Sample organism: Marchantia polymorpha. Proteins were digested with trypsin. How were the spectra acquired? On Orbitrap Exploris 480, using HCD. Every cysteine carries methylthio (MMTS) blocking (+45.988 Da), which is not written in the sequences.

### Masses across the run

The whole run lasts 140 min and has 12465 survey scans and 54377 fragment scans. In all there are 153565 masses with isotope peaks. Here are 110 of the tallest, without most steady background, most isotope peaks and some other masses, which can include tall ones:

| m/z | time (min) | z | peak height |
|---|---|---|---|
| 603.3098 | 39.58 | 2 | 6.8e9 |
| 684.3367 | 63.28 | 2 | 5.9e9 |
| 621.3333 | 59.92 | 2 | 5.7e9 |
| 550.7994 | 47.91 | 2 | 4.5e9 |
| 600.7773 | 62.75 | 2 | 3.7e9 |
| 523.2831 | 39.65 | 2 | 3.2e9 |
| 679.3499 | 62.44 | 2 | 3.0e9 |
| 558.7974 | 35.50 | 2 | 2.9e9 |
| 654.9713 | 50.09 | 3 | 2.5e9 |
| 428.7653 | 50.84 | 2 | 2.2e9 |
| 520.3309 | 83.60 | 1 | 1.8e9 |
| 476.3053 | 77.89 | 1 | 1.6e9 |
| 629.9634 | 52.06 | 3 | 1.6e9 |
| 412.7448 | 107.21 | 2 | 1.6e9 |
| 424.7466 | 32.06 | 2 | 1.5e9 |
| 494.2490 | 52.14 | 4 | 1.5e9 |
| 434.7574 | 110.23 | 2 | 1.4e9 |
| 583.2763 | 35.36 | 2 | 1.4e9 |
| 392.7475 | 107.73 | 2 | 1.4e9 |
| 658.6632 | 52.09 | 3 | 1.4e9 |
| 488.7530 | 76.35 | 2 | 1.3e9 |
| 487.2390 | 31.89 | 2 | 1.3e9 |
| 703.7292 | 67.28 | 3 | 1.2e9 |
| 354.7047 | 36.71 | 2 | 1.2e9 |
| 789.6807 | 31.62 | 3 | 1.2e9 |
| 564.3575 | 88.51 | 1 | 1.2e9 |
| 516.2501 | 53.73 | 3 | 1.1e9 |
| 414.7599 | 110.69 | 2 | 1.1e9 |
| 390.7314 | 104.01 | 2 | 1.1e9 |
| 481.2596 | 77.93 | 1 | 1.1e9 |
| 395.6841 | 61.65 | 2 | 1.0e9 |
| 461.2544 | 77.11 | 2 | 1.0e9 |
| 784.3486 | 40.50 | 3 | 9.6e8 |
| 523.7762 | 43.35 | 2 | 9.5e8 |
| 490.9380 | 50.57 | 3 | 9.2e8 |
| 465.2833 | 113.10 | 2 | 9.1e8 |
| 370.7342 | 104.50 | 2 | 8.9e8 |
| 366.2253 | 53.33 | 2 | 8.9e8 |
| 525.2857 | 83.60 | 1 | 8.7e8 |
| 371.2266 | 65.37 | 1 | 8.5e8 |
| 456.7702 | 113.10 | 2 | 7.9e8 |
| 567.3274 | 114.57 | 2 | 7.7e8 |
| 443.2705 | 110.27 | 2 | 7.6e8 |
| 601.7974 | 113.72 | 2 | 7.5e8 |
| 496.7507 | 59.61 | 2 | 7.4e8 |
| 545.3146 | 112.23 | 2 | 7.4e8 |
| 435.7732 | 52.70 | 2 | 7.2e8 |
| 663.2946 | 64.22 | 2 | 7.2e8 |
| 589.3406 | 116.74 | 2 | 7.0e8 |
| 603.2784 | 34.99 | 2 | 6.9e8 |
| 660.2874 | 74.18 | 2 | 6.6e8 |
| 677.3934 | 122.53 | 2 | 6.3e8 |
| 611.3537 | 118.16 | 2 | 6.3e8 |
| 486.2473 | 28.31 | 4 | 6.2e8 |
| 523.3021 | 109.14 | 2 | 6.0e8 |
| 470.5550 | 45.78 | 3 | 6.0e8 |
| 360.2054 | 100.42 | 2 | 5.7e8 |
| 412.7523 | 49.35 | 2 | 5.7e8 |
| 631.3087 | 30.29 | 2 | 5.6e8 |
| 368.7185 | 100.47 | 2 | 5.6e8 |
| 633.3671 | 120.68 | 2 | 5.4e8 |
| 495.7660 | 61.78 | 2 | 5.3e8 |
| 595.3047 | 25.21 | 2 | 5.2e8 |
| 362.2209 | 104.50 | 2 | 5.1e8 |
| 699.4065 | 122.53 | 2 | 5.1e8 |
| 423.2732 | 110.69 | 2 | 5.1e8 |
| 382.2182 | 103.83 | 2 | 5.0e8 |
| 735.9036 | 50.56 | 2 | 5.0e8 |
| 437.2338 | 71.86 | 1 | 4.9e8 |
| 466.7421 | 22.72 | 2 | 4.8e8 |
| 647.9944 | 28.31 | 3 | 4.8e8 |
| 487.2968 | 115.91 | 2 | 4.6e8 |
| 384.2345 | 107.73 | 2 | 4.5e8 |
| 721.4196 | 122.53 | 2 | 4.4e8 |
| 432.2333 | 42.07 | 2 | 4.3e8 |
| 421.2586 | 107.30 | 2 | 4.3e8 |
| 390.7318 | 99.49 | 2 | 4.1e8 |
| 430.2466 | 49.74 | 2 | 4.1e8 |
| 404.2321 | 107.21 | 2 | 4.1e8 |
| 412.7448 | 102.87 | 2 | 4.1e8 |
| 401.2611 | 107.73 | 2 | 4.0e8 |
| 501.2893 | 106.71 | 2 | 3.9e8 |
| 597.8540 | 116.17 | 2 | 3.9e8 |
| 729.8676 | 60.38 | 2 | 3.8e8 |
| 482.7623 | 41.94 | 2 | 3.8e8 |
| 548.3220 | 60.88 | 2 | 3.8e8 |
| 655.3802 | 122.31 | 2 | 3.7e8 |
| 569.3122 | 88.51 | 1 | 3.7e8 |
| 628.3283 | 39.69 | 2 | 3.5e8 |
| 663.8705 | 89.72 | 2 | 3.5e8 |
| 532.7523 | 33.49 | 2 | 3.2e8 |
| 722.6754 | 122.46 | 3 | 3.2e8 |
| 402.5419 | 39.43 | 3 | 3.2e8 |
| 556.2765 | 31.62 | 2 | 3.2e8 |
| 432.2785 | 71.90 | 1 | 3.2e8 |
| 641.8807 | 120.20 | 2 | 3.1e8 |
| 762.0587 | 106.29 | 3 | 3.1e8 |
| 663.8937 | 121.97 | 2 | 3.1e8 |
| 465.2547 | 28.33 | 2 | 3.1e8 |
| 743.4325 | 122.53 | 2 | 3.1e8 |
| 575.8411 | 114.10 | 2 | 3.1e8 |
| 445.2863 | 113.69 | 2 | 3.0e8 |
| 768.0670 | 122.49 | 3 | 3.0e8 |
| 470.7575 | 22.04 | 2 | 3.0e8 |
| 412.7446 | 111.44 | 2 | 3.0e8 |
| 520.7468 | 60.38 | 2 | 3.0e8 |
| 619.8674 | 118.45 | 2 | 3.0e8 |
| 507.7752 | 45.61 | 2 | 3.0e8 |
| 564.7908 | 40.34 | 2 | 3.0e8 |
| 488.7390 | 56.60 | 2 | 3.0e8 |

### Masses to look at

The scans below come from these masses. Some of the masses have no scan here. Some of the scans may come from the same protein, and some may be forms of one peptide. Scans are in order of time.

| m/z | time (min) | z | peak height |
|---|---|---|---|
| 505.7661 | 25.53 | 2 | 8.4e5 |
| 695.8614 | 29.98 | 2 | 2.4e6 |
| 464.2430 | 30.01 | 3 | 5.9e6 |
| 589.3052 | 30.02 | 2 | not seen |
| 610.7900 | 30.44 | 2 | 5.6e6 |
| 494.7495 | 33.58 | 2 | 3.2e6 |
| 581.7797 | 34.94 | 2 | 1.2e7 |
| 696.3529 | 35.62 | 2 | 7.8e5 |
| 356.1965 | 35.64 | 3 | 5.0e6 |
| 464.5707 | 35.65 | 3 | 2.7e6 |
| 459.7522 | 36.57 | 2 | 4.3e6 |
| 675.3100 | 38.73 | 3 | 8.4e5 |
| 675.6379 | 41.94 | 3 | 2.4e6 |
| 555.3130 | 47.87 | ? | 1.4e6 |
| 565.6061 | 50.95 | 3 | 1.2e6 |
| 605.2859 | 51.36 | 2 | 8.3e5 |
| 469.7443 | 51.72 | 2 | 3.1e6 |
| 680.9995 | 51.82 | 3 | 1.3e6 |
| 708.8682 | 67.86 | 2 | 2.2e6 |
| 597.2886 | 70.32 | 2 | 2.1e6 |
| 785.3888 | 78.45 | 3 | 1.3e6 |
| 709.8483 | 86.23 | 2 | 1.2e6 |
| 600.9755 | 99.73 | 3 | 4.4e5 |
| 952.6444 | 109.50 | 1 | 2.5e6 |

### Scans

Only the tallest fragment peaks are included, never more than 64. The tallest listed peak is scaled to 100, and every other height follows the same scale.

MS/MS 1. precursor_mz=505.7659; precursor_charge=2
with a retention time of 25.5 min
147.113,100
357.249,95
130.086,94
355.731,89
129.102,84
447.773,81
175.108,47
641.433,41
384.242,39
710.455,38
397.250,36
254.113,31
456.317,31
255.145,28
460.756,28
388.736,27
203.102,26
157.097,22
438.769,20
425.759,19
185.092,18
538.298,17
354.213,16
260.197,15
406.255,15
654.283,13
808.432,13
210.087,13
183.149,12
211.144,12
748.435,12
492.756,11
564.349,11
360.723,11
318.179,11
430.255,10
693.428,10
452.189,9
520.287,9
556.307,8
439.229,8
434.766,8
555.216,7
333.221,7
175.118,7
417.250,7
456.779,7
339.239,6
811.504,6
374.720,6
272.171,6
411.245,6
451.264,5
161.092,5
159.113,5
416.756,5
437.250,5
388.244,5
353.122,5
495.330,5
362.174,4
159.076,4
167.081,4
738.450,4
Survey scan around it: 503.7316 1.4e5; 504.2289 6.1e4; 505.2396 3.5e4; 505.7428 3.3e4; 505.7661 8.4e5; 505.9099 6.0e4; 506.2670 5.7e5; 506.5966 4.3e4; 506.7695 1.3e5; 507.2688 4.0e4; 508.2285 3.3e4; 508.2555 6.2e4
Call: TTS[+79.9663]GKVPLK
Confidence in the match: 0.99
From: AAA+ ATPase domain-containing protein (Mp_1g13040, A0AAF6APL1)
Fragment assignments:
129.10 → y1-H2O+
130.09 → y1-NH3+
147.11 → y1+
175.11 → a2+
183.15 → internal-PL-CO
185.09 → b2-H2O+
203.10 → b2+
211.14 → internal-PL
260.20 → y2+
339.24 → y3-H2O+
353.12 → internal-S[+79.9663]GK
355.73 → y7-H3PO4++
357.25 → y3+
406.26 → y8-H3PO4++
452.19 → internal-S[+79.9663]GKV
456.32 → y4+
456.78 → precursor-H3PO4++
555.22 → b5+
556.31 → b6-H3PO4+
641.43 → y6+
654.28 → b6+
710.46 → y7-H3PO4+
808.43 → y7+
811.50 → y8-H3PO4+

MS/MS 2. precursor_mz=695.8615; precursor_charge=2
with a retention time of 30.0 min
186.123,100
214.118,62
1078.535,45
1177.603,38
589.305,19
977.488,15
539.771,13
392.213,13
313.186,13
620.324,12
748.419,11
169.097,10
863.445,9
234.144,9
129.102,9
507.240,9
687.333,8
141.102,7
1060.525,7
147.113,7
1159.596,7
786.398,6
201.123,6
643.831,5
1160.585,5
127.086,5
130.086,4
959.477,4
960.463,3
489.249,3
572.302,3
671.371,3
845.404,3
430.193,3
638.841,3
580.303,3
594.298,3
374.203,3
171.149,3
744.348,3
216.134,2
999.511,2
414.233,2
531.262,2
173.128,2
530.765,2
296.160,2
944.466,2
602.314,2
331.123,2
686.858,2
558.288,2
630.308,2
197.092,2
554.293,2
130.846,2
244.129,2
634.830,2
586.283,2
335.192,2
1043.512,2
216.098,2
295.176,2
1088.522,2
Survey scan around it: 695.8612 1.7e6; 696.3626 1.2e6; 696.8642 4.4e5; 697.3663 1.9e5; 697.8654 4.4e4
Call: NVVTNDKLDGTSK
Confidence in the match: 0.99
From: 60S ribosomal protein L27 (AXG93_2278s1100, A0A176WHH2)
Fragment assignments:
129.10 → y1-H2O+
130.09 → y1-NH3+
147.11 → y1+
173.13 → internal-VT-CO
186.12 → a2+
197.09 → b2-NH3+
201.12 → internal-VT
214.12 → b2+
216.10 → internal-TN
216.13 → y2-H2O+
234.14 → y2+
244.13 → internal-DK
295.18 → b3-H2O+
296.16 → b3-NH3+
313.19 → b3+
331.12 → internal-TND
335.19 → y3+
374.20 → y4-H2O+
392.21 → y4+
414.23 → b4+
430.19 → internal-VTND
489.25 → y9++
507.24 → y5+
530.77 → y10-H2O++
531.26 → y10-NH3++
539.77 → y10++
580.30 → y11-H2O++
589.31 → y11++
602.31 → y6-H2O+
620.32 → y6+
638.84 → y12++
686.86 → precursor-H2O++
748.42 → y7+
863.45 → y8+
959.48 → y9-H2O+
960.46 → y9-NH3+
977.49 → y9+
999.51 → b9+
1060.53 → y10-H2O+
1078.54 → y10+
1159.60 → y11-H2O+
1160.59 → y11-NH3+
1177.60 → y11+

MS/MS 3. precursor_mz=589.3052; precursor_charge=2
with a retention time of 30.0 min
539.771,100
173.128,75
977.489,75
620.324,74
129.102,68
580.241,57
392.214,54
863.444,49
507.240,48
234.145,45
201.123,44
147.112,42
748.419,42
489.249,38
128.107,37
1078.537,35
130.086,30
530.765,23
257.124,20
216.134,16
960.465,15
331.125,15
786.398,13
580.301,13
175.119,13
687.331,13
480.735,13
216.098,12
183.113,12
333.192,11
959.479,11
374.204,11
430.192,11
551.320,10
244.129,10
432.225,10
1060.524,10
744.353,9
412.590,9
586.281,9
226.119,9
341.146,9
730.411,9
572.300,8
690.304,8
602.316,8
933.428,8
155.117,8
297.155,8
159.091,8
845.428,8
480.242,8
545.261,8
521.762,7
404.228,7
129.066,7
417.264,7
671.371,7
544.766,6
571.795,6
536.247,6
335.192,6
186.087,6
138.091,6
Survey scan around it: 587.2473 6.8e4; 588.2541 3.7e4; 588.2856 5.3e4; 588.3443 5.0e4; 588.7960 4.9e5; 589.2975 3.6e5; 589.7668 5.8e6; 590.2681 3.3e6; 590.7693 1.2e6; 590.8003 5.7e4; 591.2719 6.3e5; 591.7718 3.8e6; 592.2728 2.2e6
Compared with scan 2, this peptide measures about 213.11 Da lighter. Shared peaks include scan 2's y5+, y6+, y7+, y8+, y9+, y9++, y10+ and y10++. Shifted by that mass: that scan's b4+ to 201.12 (b2+ here), b9+ to 786.40 (b7+ here).
Call: VTNDKLDGTSK
Confidence in the match: 0.99
From: 60S ribosomal protein L27 (AXG93_2278s1100, A0A176WHH2)
Fragment assignments:
129.10 → y1-H2O+
130.09 → y1-NH3+
147.11 → y1+
173.13 → a2+
183.11 → b2-H2O+
201.12 → b2+
216.10 → internal-TN
216.13 → y2-H2O+
234.15 → y2+
244.13 → internal-DK
297.16 → b3-H2O+
331.13 → internal-TND
335.19 → y3+
374.20 → y4-H2O+
392.21 → y4+
430.19 → b4+
432.23 → y8++
480.24 → y9-H2O++
480.74 → y9-NH3++
489.25 → y9++
507.24 → y5+
530.77 → y10-H2O++
539.77 → y10++
580.30 → precursor-H2O++
602.32 → y6-H2O+
620.32 → y6+
671.37 → b6+
730.41 → y7-H2O+
748.42 → y7+
786.40 → b7+
845.43 → y8-H2O+
863.44 → y8+
959.48 → y9-H2O+
960.47 → y9-NH3+
977.49 → y9+
1060.52 → y10-H2O+
1078.54 → y10+

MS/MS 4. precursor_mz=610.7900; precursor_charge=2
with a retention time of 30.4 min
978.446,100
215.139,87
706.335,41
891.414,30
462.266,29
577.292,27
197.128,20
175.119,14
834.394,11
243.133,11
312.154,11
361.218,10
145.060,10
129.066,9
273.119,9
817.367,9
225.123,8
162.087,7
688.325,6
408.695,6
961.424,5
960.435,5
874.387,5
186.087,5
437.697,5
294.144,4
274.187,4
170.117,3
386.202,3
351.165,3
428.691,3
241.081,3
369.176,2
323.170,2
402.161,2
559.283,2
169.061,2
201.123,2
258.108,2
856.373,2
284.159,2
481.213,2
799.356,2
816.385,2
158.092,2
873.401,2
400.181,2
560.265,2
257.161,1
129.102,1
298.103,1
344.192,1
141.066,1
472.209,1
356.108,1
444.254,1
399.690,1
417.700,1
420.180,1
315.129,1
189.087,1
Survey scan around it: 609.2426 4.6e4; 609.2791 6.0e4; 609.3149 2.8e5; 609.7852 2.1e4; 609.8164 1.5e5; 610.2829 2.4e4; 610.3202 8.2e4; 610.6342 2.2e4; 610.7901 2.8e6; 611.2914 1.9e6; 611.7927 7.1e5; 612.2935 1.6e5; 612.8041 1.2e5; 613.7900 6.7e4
Call: EISGQEDTSVR
Confidence in the match: 0.99
From: Uncharacterized protein (Mp_1g01130, A0AAF6AK76)
Fragment assignments:
145.06 → internal-SG
158.09 → y1-NH3+
175.12 → y1+
186.09 → internal-GQ
189.09 → internal-TS
201.12 → internal-IS
215.14 → a2+
225.12 → b2-H2O+
243.13 → b2+
257.16 → y2-NH3+
258.11 → internal-QE
273.12 → internal-SGQ
274.19 → y2+
312.15 → b3-H2O+
315.13 → internal-GQE
344.19 → y3-NH3+
361.22 → y3+
369.18 → b4-H2O+
386.20 → internal-ISGQ
402.16 → internal-SGQE
408.70 → y7-H2O++
417.70 → y7++
437.70 → y8-NH3++
444.25 → y4-H2O+
462.27 → y4+
481.21 → y9-NH3++
559.28 → y5-H2O+
560.27 → y5-NH3+
577.29 → y5+
688.33 → y6-H2O+
706.34 → y6+
816.39 → y7-H2O+
817.37 → y7-NH3+
834.39 → y7+
873.40 → y8-H2O+
874.39 → y8-NH3+
891.41 → y8+
960.44 → y9-H2O+
961.42 → y9-NH3+
978.45 → y9+

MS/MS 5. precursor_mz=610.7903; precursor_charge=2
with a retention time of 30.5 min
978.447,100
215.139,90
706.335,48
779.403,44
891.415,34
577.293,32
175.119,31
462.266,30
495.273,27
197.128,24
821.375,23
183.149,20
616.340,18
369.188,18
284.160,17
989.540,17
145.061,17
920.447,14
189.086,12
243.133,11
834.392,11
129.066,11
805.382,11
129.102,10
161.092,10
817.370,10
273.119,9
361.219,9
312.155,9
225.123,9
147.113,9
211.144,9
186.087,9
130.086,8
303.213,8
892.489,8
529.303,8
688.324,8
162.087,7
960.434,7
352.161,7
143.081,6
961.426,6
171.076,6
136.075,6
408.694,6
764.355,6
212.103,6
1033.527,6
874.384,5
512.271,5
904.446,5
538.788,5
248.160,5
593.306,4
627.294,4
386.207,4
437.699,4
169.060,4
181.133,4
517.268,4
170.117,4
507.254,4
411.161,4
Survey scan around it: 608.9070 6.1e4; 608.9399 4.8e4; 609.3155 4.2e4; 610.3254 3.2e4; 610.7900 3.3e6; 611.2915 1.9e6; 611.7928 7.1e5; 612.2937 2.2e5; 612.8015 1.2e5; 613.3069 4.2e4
Same precursor as scan 4 and at about the same time. Shared peaks include that scan's y1+, y3+, y4+, y5+, y6+, y7+, y8+ and y9+.
Call: EISGQEDTSVR
Confidence in the match: 0.99
From: Uncharacterized protein (Mp_1g01130, A0AAF6AK76)
Fragment assignments:
145.06 → internal-SG
161.09 → internal-TS-CO
171.08 → internal-TS-H2O
175.12 → y1+
186.09 → internal-GQ
189.09 → internal-TS
215.14 → a2+
225.12 → b2-H2O+
243.13 → b2+
273.12 → internal-SGQ
312.16 → b3-H2O+
361.22 → y3+
408.69 → y7-H2O++
437.70 → y8-NH3++
462.27 → y4+
577.29 → y5+
688.32 → y6-H2O+
706.34 → y6+
817.37 → y7-NH3+
834.39 → y7+
874.38 → y8-NH3+
891.42 → y8+
960.43 → y9-H2O+
961.43 → y9-NH3+
978.45 → y9+

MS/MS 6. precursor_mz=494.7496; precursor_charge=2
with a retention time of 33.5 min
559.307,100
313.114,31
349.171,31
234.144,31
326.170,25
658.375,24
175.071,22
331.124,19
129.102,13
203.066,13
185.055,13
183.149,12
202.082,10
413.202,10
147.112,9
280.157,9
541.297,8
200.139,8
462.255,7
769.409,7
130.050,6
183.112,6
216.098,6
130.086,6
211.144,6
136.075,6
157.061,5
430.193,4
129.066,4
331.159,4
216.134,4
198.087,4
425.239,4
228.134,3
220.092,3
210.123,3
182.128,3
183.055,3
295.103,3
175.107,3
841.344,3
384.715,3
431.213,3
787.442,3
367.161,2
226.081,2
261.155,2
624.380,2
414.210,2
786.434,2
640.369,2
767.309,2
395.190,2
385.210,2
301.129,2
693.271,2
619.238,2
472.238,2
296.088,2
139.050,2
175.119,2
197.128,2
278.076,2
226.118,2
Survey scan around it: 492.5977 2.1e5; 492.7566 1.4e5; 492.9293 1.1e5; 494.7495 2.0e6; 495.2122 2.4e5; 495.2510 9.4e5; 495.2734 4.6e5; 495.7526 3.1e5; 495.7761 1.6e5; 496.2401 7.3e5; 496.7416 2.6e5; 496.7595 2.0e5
Call: DSQVPIDSK
Confidence in the match: 0.99
From: Uncharacterized protein (Mp_1g01130, A0AAF6AK76)
Fragment assignments:
129.10 → y1-H2O+
130.09 → y1-NH3+
147.11 → y1+
175.07 → a2+
183.15 → internal-PI-CO
185.06 → b2-H2O+
197.13 → internal-VP
198.09 → internal-SQ-H2O
200.14 → internal-QV-CO
203.07 → b2+
211.14 → internal-PI
216.10 → internal-SQ
216.13 → y2-H2O+
228.13 → internal-QV
234.14 → y2+
280.16 → y5++
313.11 → b3-H2O+
326.17 → internal-PID
331.12 → b3+
331.16 → y3-H2O+
349.17 → y3+
384.72 → y7-H2O++
385.21 → y7-NH3++
413.20 → internal-PIDS
425.24 → internal-VPID
430.19 → b4+
462.26 → y4+
541.30 → y5-H2O+
559.31 → y5+
640.37 → y6-H2O+
658.38 → y6+
769.41 → y7-NH3+
786.43 → y7+

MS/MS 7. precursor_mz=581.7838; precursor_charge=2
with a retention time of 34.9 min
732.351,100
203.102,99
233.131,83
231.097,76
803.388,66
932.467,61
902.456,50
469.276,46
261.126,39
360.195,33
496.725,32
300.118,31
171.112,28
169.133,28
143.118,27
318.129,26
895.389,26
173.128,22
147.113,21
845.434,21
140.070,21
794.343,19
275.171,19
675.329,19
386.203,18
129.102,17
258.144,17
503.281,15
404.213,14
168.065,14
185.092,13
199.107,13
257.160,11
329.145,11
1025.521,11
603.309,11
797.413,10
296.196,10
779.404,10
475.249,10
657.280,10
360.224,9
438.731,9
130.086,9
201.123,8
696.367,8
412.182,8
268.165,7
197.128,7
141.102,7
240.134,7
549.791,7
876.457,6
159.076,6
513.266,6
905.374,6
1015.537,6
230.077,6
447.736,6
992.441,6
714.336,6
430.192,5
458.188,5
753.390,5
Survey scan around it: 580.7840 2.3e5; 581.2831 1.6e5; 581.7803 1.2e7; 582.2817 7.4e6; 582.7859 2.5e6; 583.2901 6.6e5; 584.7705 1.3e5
Call: TESLGGDVEQK
Confidence in the match: 0.99
From: Uncharacterized protein (Mp_1g01130, A0AAF6AK76)
Fragment assignments:
129.10 → y1-H2O+
130.09 → y1-NH3+
143.12 → internal-LG-CO
147.11 → y1+
171.11 → internal-LG
173.13 → internal-SL-CO
201.12 → internal-SL
203.10 → a2+
230.08 → internal-GGD
231.10 → b2+
257.16 → y2-H2O+
258.14 → y2-NH3+
275.17 → y2+
300.12 → b3-H2O+
318.13 → b3+
329.15 → internal-GGDV
386.20 → y3-H2O+
404.21 → y3+
503.28 → y4+
675.33 → y6+
714.34 → y7-H2O+
732.35 → y7+
845.43 → y8+
932.47 → y9+

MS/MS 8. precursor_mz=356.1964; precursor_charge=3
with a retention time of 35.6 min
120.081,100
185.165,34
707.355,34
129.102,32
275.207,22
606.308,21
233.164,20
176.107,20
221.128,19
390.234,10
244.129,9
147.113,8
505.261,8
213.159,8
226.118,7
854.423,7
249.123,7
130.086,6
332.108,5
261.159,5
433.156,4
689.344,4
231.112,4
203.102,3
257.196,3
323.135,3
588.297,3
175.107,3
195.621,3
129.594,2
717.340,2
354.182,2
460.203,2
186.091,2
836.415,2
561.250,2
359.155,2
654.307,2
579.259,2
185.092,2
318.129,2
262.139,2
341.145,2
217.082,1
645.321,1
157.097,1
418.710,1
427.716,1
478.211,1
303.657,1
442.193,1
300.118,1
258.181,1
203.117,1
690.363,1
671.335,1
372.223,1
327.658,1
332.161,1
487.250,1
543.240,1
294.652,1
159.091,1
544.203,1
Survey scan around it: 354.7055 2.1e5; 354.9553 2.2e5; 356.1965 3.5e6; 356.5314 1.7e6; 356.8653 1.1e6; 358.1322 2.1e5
Call: VLFTTDDKK
Confidence in the match: 0.99
From: Uncharacterized protein (Mp_1g01130, A0AAF6AK76)
Fragment assignments:
120.08 → immonium F
129.10 → y1-H2O+
129.59 → y2-NH3++
130.09 → y1-NH3+
147.11 → y1+
175.11 → internal-TT-CO
185.09 → internal-TT-H2O
185.17 → a2+
195.62 → y3++
203.10 → internal-TT
213.16 → b2+
217.08 → internal-TD
221.13 → internal-FT-CO
231.11 → internal-FT-H2O
233.16 → internal-LF-CO
244.13 → y4-H2O++
249.12 → internal-FT
257.20 → y2-H2O+
258.18 → y2-NH3+
261.16 → internal-LF
275.21 → y2+
294.65 → y5-H2O++
300.12 → internal-TTD-H2O
303.66 → y5++
318.13 → internal-TTD
332.11 → internal-TDD
354.18 → y6++
359.16 → internal-DDK
372.22 → y3-H2O+
390.23 → y3+
418.71 → y7-H2O++
427.72 → y7++
433.16 → internal-TTDD
460.20 → internal-TDDK
487.25 → y4-H2O+
505.26 → y4+
588.30 → y5-H2O+
606.31 → y5+
689.34 → y6-H2O+
707.36 → y6+
836.42 → y7-H2O+
854.42 → y7+

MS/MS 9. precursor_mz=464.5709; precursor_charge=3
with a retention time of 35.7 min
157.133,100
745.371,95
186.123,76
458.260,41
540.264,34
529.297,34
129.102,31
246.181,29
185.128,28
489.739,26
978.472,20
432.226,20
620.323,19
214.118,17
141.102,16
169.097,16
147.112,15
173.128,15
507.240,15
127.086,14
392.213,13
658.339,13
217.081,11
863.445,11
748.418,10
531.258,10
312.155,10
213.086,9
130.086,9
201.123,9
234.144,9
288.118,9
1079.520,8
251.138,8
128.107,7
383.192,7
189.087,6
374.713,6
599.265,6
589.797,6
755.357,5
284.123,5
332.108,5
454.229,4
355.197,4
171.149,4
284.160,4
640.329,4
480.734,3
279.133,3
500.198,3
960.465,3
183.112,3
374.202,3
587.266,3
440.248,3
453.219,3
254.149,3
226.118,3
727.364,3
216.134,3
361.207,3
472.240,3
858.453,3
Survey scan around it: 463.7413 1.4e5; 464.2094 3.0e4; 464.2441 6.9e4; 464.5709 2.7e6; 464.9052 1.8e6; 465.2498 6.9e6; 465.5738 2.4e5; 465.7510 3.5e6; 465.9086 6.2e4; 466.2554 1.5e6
Compared with scan 2, the neutral mass is about 0.98 Da heavier. Recurring here: that scan's b2+, y1+, y2+, y4+, y5+, y6+, y7+ and y8+. Shifted by that mass, divided by the ion's charge: scan 2's y9+ to 978.47, y9++ to 489.74, y10+ to 1079.52, y10++ to 540.26, y11++ to 589.80.
Call: NVVTN[+0.9840]DKLDGTSK
Confidence in the match: 0.99
From: 60S ribosomal protein L27 (AXG93_2278s1100, A0A176WHH2)
Fragment assignments:
129.10 → y1-H2O+
130.09 → y1-NH3+
147.11 → y1+
186.12 → a2+
214.12 → b2+
216.13 → y2-H2O+
234.14 → y2+
332.11 → internal-TN[+0.9840]D
374.20 → y4-H2O+
374.71 → y7++
392.21 → y4+
432.23 → y8++
472.24 → internal-N[+0.9840]DKL
480.73 → y9-H2O++
489.74 → y9++
507.24 → y5+
531.26 → y10-H2O++
540.26 → y10++
589.80 → y11++
620.32 → y6+
748.42 → y7+
755.36 → b7-NH3+
863.45 → y8+
960.47 → y9-H2O+
978.47 → y9+
1079.52 → y10+

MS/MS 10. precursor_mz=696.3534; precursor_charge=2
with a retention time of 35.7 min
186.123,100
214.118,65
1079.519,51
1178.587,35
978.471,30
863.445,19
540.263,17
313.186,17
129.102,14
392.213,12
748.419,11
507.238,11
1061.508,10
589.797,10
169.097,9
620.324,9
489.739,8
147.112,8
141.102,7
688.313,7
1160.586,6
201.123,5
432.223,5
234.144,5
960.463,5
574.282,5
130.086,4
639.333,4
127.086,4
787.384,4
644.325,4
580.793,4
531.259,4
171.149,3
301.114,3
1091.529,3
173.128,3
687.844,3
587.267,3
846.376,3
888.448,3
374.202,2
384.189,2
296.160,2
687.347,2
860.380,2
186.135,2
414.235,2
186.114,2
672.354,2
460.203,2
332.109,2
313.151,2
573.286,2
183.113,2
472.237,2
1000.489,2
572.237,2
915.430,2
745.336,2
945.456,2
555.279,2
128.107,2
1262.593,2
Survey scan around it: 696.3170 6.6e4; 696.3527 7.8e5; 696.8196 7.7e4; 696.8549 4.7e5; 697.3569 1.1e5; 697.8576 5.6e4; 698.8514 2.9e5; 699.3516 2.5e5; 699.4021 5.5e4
Same neutral mass as scan 9, at another charge and at about the same time. The peaks in common include that scan's y7+, y8+, y8++, y9+, y9++, y10+, y10++ and y11++.
Call: NVVTN[+0.9840]DKLDGTSK
Confidence in the match: 0.99
From: 60S ribosomal protein L27 (AXG93_2278s1100, A0A176WHH2)
Fragment assignments:
129.10 → y1-H2O+
130.09 → y1-NH3+
147.11 → y1+
173.13 → internal-VT-CO
183.11 → internal-VT-H2O
186.12 → a2+
201.12 → internal-VT
214.12 → b2+
234.14 → y2+
296.16 → b3-NH3+
313.19 → b3+
332.11 → internal-TN[+0.9840]D
374.20 → y4-H2O+
392.21 → y4+
414.24 → b4+
432.22 → y8++
460.20 → internal-TN[+0.9840]DK
472.24 → internal-N[+0.9840]DKL
489.74 → y9++
507.24 → y5+
531.26 → y10-H2O++
540.26 → y10++
580.79 → y11-H2O++
589.80 → y11++
620.32 → y6+
639.33 → y12++
687.35 → precursor-H2O++
687.84 → precursor-NH3++
748.42 → y7+
863.45 → y8+
960.46 → y9-H2O+
978.47 → y9+
1000.49 → b9+
1061.51 → y10-H2O+
1079.52 → y10+
1160.59 → y11-H2O+
1178.59 → y11+

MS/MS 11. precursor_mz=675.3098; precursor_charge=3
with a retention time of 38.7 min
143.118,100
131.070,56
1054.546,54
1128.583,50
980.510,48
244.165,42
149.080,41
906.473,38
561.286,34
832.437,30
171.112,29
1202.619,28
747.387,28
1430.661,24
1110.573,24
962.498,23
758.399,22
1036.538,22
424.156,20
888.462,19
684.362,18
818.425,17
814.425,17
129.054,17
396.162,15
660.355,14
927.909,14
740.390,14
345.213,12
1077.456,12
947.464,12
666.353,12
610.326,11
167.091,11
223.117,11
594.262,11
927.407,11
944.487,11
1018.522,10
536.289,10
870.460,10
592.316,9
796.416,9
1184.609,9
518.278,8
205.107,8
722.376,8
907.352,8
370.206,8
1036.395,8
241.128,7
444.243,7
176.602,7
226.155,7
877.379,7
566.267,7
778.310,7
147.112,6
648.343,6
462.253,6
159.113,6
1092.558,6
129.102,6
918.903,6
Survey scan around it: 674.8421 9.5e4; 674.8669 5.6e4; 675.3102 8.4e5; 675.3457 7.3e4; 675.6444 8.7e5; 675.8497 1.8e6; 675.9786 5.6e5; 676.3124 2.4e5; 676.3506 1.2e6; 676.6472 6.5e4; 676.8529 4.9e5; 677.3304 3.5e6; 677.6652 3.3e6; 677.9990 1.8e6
Call: AVDNGHPGEAEEASVSETPK
Confidence in the match: 0.99
From: Uncharacterized protein (Mp_1g01130, A0AAF6AK76)
Fragment assignments:
129.10 → y1-H2O+
143.12 → a2+
147.11 → y1+
171.11 → b2+
226.16 → y2-H2O+
244.17 → y2+
345.21 → y3+
424.16 → internal-DNGH
561.29 → y5+
566.27 → a6+
594.26 → b6+
660.36 → y6+
747.39 → y7+
818.43 → y8+
877.38 → b9+
918.90 → y18-NH3++
927.41 → y18++
927.91 → y18++ 13C
947.46 → y9+
1077.46 → b11+
1430.66 → y14+

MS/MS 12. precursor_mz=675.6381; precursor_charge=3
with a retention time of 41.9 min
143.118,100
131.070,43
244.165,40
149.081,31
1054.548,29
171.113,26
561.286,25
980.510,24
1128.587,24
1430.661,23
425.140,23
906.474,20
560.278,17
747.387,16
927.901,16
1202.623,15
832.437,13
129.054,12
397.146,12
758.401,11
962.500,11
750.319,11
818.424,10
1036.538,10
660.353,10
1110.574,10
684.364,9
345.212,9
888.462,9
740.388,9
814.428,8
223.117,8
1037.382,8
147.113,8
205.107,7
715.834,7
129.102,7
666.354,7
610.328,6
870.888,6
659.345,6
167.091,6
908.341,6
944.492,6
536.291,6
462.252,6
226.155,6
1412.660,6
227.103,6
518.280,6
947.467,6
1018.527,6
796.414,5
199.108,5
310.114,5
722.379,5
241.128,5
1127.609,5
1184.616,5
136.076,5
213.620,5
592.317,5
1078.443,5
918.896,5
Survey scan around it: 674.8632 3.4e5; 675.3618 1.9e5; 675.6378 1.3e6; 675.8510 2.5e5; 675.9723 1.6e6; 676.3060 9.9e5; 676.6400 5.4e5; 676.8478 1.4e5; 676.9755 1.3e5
Against scan 11, this peptide measures about 0.98 Da heavier. The peaks in common include that scan's y2+, y3+, y5+, y6+, y7+, y8+, y9+ and y14+. Moved by the same mass, divided by the ion's charge: scan 11's b11+ to 1078.44, y18++ to 927.90.
Call: AVDN[+0.9840]GHPGEAEEASVSETPK
Confidence in the match: 0.95
From: Uncharacterized protein (Mp_1g01130, A0AAF6AK76)
Fragment assignments:
129.10 → y1-H2O+
143.12 → a2+
147.11 → y1+
171.11 → b2+
226.16 → y2-H2O+
244.17 → y2+
310.11 → internal-N[+0.9840]GH
345.21 → y3+
425.14 → internal-DN[+0.9840]GH
561.29 → y5+
660.35 → y6+
715.83 → y14++
747.39 → y7+
818.42 → y8+
918.90 → y18-H2O++
927.90 → y18++
947.47 → y9+
1078.44 → b11+
1412.66 → y14-H2O+
1430.66 → y14+

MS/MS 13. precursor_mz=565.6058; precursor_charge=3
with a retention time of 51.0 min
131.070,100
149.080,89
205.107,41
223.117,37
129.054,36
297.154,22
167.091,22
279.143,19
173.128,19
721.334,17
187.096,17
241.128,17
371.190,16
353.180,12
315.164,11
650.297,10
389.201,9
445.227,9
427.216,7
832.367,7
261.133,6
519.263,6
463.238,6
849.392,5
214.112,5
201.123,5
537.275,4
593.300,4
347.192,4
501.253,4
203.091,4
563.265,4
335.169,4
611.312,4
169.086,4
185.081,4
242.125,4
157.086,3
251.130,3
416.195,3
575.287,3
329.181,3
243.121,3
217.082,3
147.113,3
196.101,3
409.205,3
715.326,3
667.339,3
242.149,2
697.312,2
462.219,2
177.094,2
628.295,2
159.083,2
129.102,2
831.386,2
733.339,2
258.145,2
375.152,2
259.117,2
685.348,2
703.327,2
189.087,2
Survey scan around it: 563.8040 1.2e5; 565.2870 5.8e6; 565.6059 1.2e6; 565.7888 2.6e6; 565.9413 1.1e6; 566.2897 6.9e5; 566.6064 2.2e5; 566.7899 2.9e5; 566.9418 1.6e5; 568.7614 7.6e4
Call: SLQTDTSLQASTDAEK
Confidence in the match: 0.90
From: Uncharacterized protein (Mp_1g01130, A0AAF6AK76)
Fragment assignments:
129.10 → y1-H2O+
147.11 → y1+
173.13 → a2+
201.12 → b2+
258.15 → y2-H2O+
329.18 → b3+
347.19 → y3+
416.20 → y8-H2O++
462.22 → y4+
563.27 → y5+
628.30 → b6-H2O+
650.30 → y6+
703.33 → y7-H2O+
715.33 → b7-H2O+
721.33 → y7+
733.34 → b7+
831.39 → y8-H2O+
832.37 → y8-NH3+
849.39 → y8+

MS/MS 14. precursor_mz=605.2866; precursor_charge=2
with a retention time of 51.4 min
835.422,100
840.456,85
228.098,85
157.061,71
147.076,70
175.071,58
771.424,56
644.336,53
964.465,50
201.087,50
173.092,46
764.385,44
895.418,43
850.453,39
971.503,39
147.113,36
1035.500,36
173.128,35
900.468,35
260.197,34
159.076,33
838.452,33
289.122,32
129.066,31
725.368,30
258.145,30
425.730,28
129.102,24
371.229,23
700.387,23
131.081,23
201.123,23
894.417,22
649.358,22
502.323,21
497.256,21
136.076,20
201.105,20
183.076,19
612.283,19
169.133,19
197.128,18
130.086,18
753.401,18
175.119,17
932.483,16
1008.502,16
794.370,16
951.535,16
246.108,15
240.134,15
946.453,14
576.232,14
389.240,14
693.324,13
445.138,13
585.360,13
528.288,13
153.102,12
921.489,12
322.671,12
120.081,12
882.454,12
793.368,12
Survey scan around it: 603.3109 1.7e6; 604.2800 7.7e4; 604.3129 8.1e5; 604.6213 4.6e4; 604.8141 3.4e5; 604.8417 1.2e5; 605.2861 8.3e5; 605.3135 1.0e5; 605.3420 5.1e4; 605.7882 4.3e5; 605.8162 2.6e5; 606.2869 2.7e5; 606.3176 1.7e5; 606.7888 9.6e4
Call: SSAEADM[+15.9949]LELK
Confidence in the match: 0.99
From: Uncharacterized protein (Mp_1g01130, A0AAF6AK76)
Fragment assignments:
129.10 → y1-H2O+
130.09 → y1-NH3+
147.08 → a2+
147.11 → y1+
157.06 → b2-H2O+
175.07 → b2+
228.10 → b3-H2O+
246.11 → b3+
260.20 → y2+
371.23 → y3-H2O+
389.24 → y3+
502.32 → y4+
585.36 → y5-CH4SO+
649.36 → y5+
700.39 → y6-CH4SO+
764.39 → y6+
771.42 → y7-CH4SO+
835.42 → y7+
900.47 → y8-CH4SO+
946.45 → y8-H2O+
964.47 → y8+
971.50 → y9-CH4SO+
1035.50 → y9+

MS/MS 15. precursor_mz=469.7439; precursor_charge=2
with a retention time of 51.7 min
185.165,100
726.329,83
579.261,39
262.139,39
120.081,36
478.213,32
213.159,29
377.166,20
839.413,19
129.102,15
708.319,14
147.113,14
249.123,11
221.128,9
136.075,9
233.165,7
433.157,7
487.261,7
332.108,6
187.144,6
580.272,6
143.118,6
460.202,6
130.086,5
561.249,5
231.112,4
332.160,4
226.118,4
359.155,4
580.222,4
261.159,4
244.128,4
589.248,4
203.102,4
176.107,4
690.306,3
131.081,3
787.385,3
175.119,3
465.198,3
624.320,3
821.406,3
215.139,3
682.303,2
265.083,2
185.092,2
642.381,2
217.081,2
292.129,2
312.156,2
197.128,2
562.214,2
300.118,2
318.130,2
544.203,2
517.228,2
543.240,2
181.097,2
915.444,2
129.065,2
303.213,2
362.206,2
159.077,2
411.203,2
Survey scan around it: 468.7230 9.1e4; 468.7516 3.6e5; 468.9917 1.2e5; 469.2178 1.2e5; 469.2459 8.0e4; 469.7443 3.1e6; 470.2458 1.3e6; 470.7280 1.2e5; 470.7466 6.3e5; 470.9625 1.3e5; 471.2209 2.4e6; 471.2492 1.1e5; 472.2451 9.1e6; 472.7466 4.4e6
Compared with scan 8, the neutral mass is about 128.09 Da lighter. Shared peaks include scan 8's b2+ and y1+. Moved by the same mass: that scan's y3+ to 262.14 (y2+ here), y4+ to 377.17 (y3+ here), y5+ to 478.21 (y4+ here), y6+ to 579.26 (y5+ here), y7+ to 726.33 (y6+ here).
Call: VLFTTDDK
Confidence in the match: 0.99
From: Uncharacterized protein (Mp_1g01130, A0AAF6AK76)
Fragment assignments:
120.08 → immonium F
129.10 → y1-H2O+
130.09 → y1-NH3+
147.11 → y1+
185.09 → internal-TT-H2O
185.17 → a2+
203.10 → internal-TT
213.16 → b2+
217.08 → internal-TD
221.13 → internal-FT-CO
231.11 → internal-FT-H2O
233.17 → internal-LF-CO
244.13 → y2-H2O+
249.12 → internal-FT
261.16 → internal-LF
262.14 → y2+
300.12 → internal-TTD-H2O
318.13 → internal-TTD
332.11 → internal-TDD
359.16 → y3-H2O+
362.21 → internal-LFT
377.17 → y3+
411.20 → y7-H2O++
433.16 → internal-TTDD
460.20 → y4-H2O+
465.20 → internal-FTTD
478.21 → y4+
561.25 → y5-H2O+
579.26 → y5+
708.32 → y6-H2O+
726.33 → y6+
821.41 → y7-H2O+
839.41 → y7+

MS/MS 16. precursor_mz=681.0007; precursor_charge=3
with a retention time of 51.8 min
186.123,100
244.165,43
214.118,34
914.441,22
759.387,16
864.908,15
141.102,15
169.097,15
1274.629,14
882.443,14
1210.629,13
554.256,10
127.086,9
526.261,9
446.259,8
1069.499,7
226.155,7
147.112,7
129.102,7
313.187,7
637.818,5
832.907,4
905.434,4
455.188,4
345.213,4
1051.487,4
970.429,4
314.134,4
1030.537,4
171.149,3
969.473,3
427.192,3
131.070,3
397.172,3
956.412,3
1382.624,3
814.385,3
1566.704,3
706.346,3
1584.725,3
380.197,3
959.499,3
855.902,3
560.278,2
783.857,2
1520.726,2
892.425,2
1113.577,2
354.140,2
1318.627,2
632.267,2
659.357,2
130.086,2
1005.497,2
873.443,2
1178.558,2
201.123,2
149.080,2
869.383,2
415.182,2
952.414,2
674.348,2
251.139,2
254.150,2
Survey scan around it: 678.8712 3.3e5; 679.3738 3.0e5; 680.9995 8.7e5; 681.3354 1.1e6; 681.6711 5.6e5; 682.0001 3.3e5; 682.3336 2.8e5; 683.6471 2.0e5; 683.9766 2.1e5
Call: NVVTTDHPM[+15.9949]ASLPTDTTPK
Confidence in the match: 0.99
From: Uncharacterized protein (Mp_1g01130, A0AAF6AK76)
Fragment assignments:
129.10 → y1-H2O+
130.09 → y1-NH3+
147.11 → y1+
186.12 → a2+
201.12 → internal-VT
214.12 → b2+
226.16 → y2-H2O+
244.17 → y2+
313.19 → b3+
314.13 → internal-PTD
345.21 → y3+
354.14 → internal-TDH
380.20 → y7++
415.18 → internal-PTDT
446.26 → y4+
455.19 → internal-TTDH
637.82 → y12++
674.35 → y13-CH4SO++
706.35 → y13++
759.39 → y7+
814.39 → y15++
832.91 → y16-CH4SO++
855.90 → y16-H2O++
864.91 → y16++
882.44 → y17-CH4SO++
905.43 → y17-H2O++
914.44 → y17++
959.50 → y9+
1030.54 → y10+
1113.58 → y11-CH4SO+
1210.63 → y12-CH4SO+
1274.63 → y12+

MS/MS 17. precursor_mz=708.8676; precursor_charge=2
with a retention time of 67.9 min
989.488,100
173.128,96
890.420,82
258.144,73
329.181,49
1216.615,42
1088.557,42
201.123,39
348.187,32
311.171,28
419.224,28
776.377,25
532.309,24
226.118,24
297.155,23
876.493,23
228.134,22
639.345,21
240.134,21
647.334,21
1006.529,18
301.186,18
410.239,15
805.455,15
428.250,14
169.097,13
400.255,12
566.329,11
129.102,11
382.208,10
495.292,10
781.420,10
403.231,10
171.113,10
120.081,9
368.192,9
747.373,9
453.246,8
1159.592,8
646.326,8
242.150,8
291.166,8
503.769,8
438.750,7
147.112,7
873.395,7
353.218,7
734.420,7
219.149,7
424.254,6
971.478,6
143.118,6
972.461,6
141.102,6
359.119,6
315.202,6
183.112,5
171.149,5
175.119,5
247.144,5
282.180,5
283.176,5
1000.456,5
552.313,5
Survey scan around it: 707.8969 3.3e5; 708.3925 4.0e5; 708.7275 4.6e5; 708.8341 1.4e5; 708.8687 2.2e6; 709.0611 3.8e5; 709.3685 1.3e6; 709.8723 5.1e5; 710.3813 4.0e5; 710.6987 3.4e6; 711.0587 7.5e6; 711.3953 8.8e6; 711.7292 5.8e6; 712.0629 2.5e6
Call: SLGAVVNEDLAGGSK
Confidence in the match: 0.99
From: Uncharacterized protein (Mp_1g01130, A0AAF6AK76)
Fragment assignments:
129.10 → y1-H2O+
143.12 → internal-LG-CO
147.11 → y1+
171.11 → internal-LG
173.13 → a2+
183.11 → b2-H2O+
201.12 → b2+
228.13 → internal-GAV
240.13 → b3-H2O+
242.15 → internal-LGA
258.14 → b3+
291.17 → y3+
301.19 → a4+
311.17 → b4-H2O+
329.18 → b4+
348.19 → y4+
359.12 → internal-NED
400.26 → a5+
410.24 → b5-H2O+
419.22 → y5+
428.25 → b5+
532.31 → y6+
647.33 → y7+
776.38 → y8+
873.40 → y9-NH3+
890.42 → y9+
971.48 → y10-H2O+
972.46 → y10-NH3+
989.49 → y10+
1088.56 → y11+
1159.59 → y12+
1216.62 → y13+

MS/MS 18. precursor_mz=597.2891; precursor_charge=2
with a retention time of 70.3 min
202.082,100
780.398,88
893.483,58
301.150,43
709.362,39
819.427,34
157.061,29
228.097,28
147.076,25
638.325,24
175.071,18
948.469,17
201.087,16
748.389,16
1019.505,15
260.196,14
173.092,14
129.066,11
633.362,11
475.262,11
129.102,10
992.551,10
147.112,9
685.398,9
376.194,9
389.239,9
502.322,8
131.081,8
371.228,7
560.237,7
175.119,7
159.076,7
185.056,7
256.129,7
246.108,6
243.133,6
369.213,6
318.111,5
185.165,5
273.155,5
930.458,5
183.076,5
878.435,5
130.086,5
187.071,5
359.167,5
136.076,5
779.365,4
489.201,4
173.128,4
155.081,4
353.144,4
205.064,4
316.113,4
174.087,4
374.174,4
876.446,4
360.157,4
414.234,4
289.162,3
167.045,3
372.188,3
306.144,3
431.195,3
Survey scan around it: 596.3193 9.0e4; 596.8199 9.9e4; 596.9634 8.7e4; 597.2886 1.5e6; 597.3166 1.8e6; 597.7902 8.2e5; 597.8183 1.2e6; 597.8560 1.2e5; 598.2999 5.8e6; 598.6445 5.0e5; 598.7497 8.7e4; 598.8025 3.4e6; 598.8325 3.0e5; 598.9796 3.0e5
Compared with scan 14, the neutral mass is about 16.00 Da lighter. Shared peaks include scan 14's b2+, b3+, y1+, y2+, y3+ and y4+. Shifted by that mass: that scan's y5+ to 633.36, y6+ to 748.39, y7+ to 819.43, y8+ to 948.47, y9+ to 1019.51.
Call: SSAEADMLELK
Confidence in the match: 0.99
From: Uncharacterized protein (Mp_1g01130, A0AAF6AK76)
Fragment assignments:
129.10 → y1-H2O+
130.09 → y1-NH3+
147.08 → a2+
147.11 → y1+
157.06 → b2-H2O+
175.07 → b2+
228.10 → b3-H2O+
246.11 → b3+
260.20 → y2+
316.11 → internal-EAD
318.11 → internal-ADM
360.16 → internal-DML
371.23 → y3-H2O+
374.17 → internal-MLE
389.24 → y3+
431.20 → internal-ADML
489.20 → internal-DMLE
502.32 → y4+
633.36 → y5+
748.39 → y6+
819.43 → y7+
930.46 → y8-H2O+
948.47 → y8+
1019.51 → y9+
Looks chimeric with: SNVIAAYVSGGR [z=2] - y1+ 175.12, b2+ 202.08, y3+ 289.16, b3+ 301.15, y4+ 376.19, b4+ 414.23, y5+ 475.26, y6+ 638.33, y7+ 709.36, y8+ 780.40, y9+ 893.48, y10+ 992.55

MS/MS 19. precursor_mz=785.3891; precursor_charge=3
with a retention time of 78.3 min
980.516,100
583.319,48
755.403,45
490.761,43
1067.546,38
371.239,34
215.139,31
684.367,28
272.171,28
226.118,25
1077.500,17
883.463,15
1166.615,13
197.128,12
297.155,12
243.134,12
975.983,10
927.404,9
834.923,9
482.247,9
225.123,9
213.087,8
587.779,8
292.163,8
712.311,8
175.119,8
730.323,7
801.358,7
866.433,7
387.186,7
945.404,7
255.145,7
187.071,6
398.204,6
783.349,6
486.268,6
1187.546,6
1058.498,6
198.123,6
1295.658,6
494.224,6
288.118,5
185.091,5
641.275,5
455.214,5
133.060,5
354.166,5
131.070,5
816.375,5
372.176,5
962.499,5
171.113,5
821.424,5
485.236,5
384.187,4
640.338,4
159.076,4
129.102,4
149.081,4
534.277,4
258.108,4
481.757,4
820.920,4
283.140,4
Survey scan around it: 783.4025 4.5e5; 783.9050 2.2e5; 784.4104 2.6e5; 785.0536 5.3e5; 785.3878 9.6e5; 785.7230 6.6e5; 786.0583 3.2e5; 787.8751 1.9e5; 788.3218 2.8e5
Call: EIETGEAASGLEVSPQATPDVPR picked at isotope +1
Confidence in the match: 0.99
From: Uncharacterized protein (Mp_1g01130, A0AAF6AK76)
Fragment assignments:
159.08 → internal-TG
171.11 → internal-GL
175.12 → y1+
185.09 → internal-SP
187.07 → internal-GE
197.13 → internal-VP
198.12 → internal-PQ-CO
213.09 → internal-PD
215.14 → a2+
225.12 → b2-H2O+
226.12 → internal-PQ
243.13 → b2+
255.15 → y2-NH3+
258.11 → internal-GEA
272.17 → y2+
288.12 → internal-ETG
292.16 → y5++
297.16 → internal-PQA
354.17 → b3-H2O+
371.24 → y3+
372.18 → b3+
384.19 → internal-SPQA
387.19 → internal-SGLE
398.20 → internal-PQAT
455.21 → b4-H2O+
481.76 → y9-H2O++
482.25 → y9-NH3++
486.27 → y4+
490.76 → y9++
534.28 → y10++
583.32 → y5+
641.28 → b6-H2O+
684.37 → y6+
712.31 → b7-H2O+
730.32 → b7+
755.40 → y7+
783.35 → b8-H2O+
801.36 → b8+
866.43 → y8-NH3+
883.46 → y8+
927.40 → b10-H2O+
962.50 → y9-H2O+
980.52 → y9+
1058.50 → b11+
1067.55 → y10+
1166.62 → y11+
1187.55 → b12+
1295.66 → y12+

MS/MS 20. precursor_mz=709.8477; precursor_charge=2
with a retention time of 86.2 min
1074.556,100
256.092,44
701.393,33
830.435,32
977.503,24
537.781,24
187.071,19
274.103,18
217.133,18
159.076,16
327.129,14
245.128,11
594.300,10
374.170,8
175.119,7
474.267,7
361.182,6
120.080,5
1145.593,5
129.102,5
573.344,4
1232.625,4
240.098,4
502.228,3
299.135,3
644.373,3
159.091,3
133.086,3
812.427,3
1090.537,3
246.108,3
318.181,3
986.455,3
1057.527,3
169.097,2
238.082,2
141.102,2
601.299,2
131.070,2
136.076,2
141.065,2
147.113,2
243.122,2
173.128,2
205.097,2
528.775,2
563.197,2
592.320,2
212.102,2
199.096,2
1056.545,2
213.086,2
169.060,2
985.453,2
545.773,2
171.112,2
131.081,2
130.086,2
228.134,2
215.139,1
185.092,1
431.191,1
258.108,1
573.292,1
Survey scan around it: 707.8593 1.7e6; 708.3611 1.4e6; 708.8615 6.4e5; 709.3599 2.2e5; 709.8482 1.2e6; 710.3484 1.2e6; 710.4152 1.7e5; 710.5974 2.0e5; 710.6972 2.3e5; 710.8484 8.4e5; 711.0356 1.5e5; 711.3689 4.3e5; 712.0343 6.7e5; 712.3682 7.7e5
Call: DASAPFEGAVLGER
Confidence in the match: 0.99
From: AAA+ ATPase domain-containing protein (Mp_1g13040, A0AAF6APL1)
Fragment assignments:
120.08 → immonium F
141.10 → internal-AP-CO
159.08 → a2+
169.06 → b2-H2O+
169.10 → internal-AP
171.11 → internal-AV
175.12 → y1+
187.07 → b2+
217.13 → internal-PF-CO
228.13 → internal-GAV
240.10 → internal-EGA-H2O
245.13 → internal-PF
246.11 → a3+
256.09 → b3-H2O+
258.11 → internal-EGA
274.10 → b3+
327.13 → b4-H2O+
361.18 → y3+
374.17 → internal-PFE
431.19 → internal-PFEG
474.27 → y4+
502.23 → internal-PFEGA
528.78 → y10-H2O++
537.78 → y10++
601.30 → internal-PFEGAV
644.37 → y6+
701.39 → y7+
812.43 → y8-H2O+
830.44 → y8+
977.50 → y9+
1056.55 → y10-H2O+
1057.53 → y10-NH3+
1074.56 → y10+
1145.59 → y11+
1232.63 → y12+

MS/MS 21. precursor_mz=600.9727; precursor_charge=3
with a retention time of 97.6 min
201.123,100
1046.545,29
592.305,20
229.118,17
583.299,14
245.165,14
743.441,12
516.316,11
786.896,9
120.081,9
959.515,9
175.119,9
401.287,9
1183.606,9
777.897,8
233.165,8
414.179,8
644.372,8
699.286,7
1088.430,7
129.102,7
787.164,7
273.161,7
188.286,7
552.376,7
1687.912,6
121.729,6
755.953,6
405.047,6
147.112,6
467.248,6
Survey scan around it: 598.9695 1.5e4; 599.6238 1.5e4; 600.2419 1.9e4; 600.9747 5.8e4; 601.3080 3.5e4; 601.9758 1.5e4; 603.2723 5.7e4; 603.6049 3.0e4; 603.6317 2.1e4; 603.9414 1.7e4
Call: DIIFEHSSEVQDLIR
Confidence in the match: 0.99
From: Uncharacterized protein (Mp_1g01130, A0AAF6AK76)
Fragment assignments:
120.08 → immonium F
175.12 → y1+
201.12 → a2+
229.12 → b2+
401.29 → y3+
414.18 → internal-FEH
516.32 → y4+
583.30 → y10-H2O++
592.31 → y10++
644.37 → y5+
743.44 → y6+
777.90 → y13-H2O++
786.90 → y13++
959.52 → y8+
1046.55 → y9+
1183.61 → y10+

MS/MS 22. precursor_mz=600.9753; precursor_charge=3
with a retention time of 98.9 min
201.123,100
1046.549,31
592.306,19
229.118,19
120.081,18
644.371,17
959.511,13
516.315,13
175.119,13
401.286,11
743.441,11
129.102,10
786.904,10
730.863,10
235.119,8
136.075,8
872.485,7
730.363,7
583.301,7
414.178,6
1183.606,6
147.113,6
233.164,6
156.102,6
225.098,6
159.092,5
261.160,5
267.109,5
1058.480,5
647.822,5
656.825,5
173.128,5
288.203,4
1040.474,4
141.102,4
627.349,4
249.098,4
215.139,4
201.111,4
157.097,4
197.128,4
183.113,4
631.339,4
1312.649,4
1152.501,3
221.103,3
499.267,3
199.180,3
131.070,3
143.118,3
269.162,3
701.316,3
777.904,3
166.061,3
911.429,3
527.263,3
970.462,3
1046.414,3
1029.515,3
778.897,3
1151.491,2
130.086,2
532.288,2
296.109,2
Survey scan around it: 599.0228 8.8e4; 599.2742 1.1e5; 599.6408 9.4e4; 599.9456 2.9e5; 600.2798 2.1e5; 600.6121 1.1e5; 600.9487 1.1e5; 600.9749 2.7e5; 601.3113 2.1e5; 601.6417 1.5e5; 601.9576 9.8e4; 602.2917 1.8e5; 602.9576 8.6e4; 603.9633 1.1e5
Same precursor as scan 21. Shared peaks include scan 21's y4+, y5+, y6+, y8+, y9+, y10+, y10++ and y13++.
Call: DIIFEHSSEVQDLIR
Confidence in the match: 0.99
From: Uncharacterized protein (Mp_1g01130, A0AAF6AK76)
Fragment assignments:
120.08 → immonium F
175.12 → y1+
201.12 → a2+
225.10 → internal-HS
229.12 → b2+
233.16 → internal-IF-CO
249.10 → internal-EH-H2O
261.16 → internal-IF
267.11 → internal-EH
288.20 → y2+
401.29 → y3+
414.18 → internal-FEH
516.32 → y4+
527.26 → internal-IFEH
583.30 → y10-H2O++
592.31 → y10++
627.35 → y5-NH3+
644.37 → y5+
647.82 → y11-H2O++
656.83 → y11++
730.36 → y12++
730.86 → y12++ 13C
743.44 → y6+
777.90 → y13-H2O++
786.90 → y13++
872.49 → y7+
911.43 → b8-H2O+
959.51 → y8+
1029.52 → y9-NH3+
1040.47 → b9-H2O+
1046.55 → y9+
1058.48 → b9+
1183.61 → y10+
1312.65 → y11+

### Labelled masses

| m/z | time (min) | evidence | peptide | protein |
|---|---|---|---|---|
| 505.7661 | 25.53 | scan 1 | TTS[+79.9663]GKVPLK | AAA+ ATPase domain-containing protein (A0AAF6APL1) |
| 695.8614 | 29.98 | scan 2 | NVVTNDKLDGTSK | 60S ribosomal protein L27 (A0A176WHH2) |
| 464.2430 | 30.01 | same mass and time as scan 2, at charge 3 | NVVTNDKLDGTSK | 60S ribosomal protein L27 (A0A176WHH2) |
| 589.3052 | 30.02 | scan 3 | VTNDKLDGTSK | 60S ribosomal protein L27 (A0A176WHH2) |
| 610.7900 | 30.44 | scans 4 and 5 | EISGQEDTSVR | Uncharacterized protein (A0AAF6AK76) |
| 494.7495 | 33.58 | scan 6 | DSQVPIDSK | Uncharacterized protein (A0AAF6AK76) |
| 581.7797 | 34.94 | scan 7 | TESLGGDVEQK | Uncharacterized protein (A0AAF6AK76) |
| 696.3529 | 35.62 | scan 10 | NVVTN[+0.9840]DKLDGTSK | 60S ribosomal protein L27 (A0A176WHH2) |
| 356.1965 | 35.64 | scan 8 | VLFTTDDKK | Uncharacterized protein (A0AAF6AK76) |
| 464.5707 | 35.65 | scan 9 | NVVTN[+0.9840]DKLDGTSK | 60S ribosomal protein L27 (A0A176WHH2) |
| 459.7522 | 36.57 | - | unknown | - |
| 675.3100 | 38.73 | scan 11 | AVDNGHPGEAEEASVSETPK | Uncharacterized protein (A0AAF6AK76) |
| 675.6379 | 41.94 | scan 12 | AVDN[+0.9840]GHPGEAEEASVSETPK | Uncharacterized protein (A0AAF6AK76) |
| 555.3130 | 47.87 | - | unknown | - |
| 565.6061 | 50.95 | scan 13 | SLQTDTSLQASTDAEK | Uncharacterized protein (A0AAF6AK76) |
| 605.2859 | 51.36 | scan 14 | SSAEADM[+15.9949]LELK | Uncharacterized protein (A0AAF6AK76) |
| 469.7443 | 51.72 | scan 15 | VLFTTDDK | Uncharacterized protein (A0AAF6AK76) |
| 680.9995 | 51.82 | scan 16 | NVVTTDHPM[+15.9949]ASLPTDTTPK | Uncharacterized protein (A0AAF6AK76) |
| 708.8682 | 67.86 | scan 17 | SLGAVVNEDLAGGSK | Uncharacterized protein (A0AAF6AK76) |
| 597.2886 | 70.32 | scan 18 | SSAEADMLELK | Uncharacterized protein (A0AAF6AK76) |
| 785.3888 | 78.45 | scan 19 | EIETGEAASGLEVSPQATPDVPR picked at isotope +1 | Uncharacterized protein (A0AAF6AK76) |
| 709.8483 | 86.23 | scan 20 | DASAPFEGAVLGER | AAA+ ATPase domain-containing protein (A0AAF6APL1) |
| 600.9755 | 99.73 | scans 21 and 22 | DIIFEHSSEVQDLIR | Uncharacterized protein (A0AAF6AK76) |
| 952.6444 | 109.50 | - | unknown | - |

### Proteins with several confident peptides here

- Scans 1 and 20: 2 peptides of AAA+ ATPase domain-containing protein (Mp_1g13040, A0AAF6APL1). These scans cover residues 251-264 and 1302-1310 of its 1445 residues.
- Scans 2, 3, 9 and 10: 2 peptides of 60S ribosomal protein L27 (AXG93_2278s1100, A0A176WHH2). These scans cover residues 93-105 of its 135 residues.
- Scans 4, 5, 6, 7, 8, 11, 12, 13, 14, 15, 16, 17, 18, 19, 21 and 22: 12 peptides of Uncharacterized protein (Mp_1g01130, A0AAF6AK76). These scans cover residues 1023-1068, 1101-1123, 1130-1144, 1174-1198 and 1246-1295 of its 1532 residues.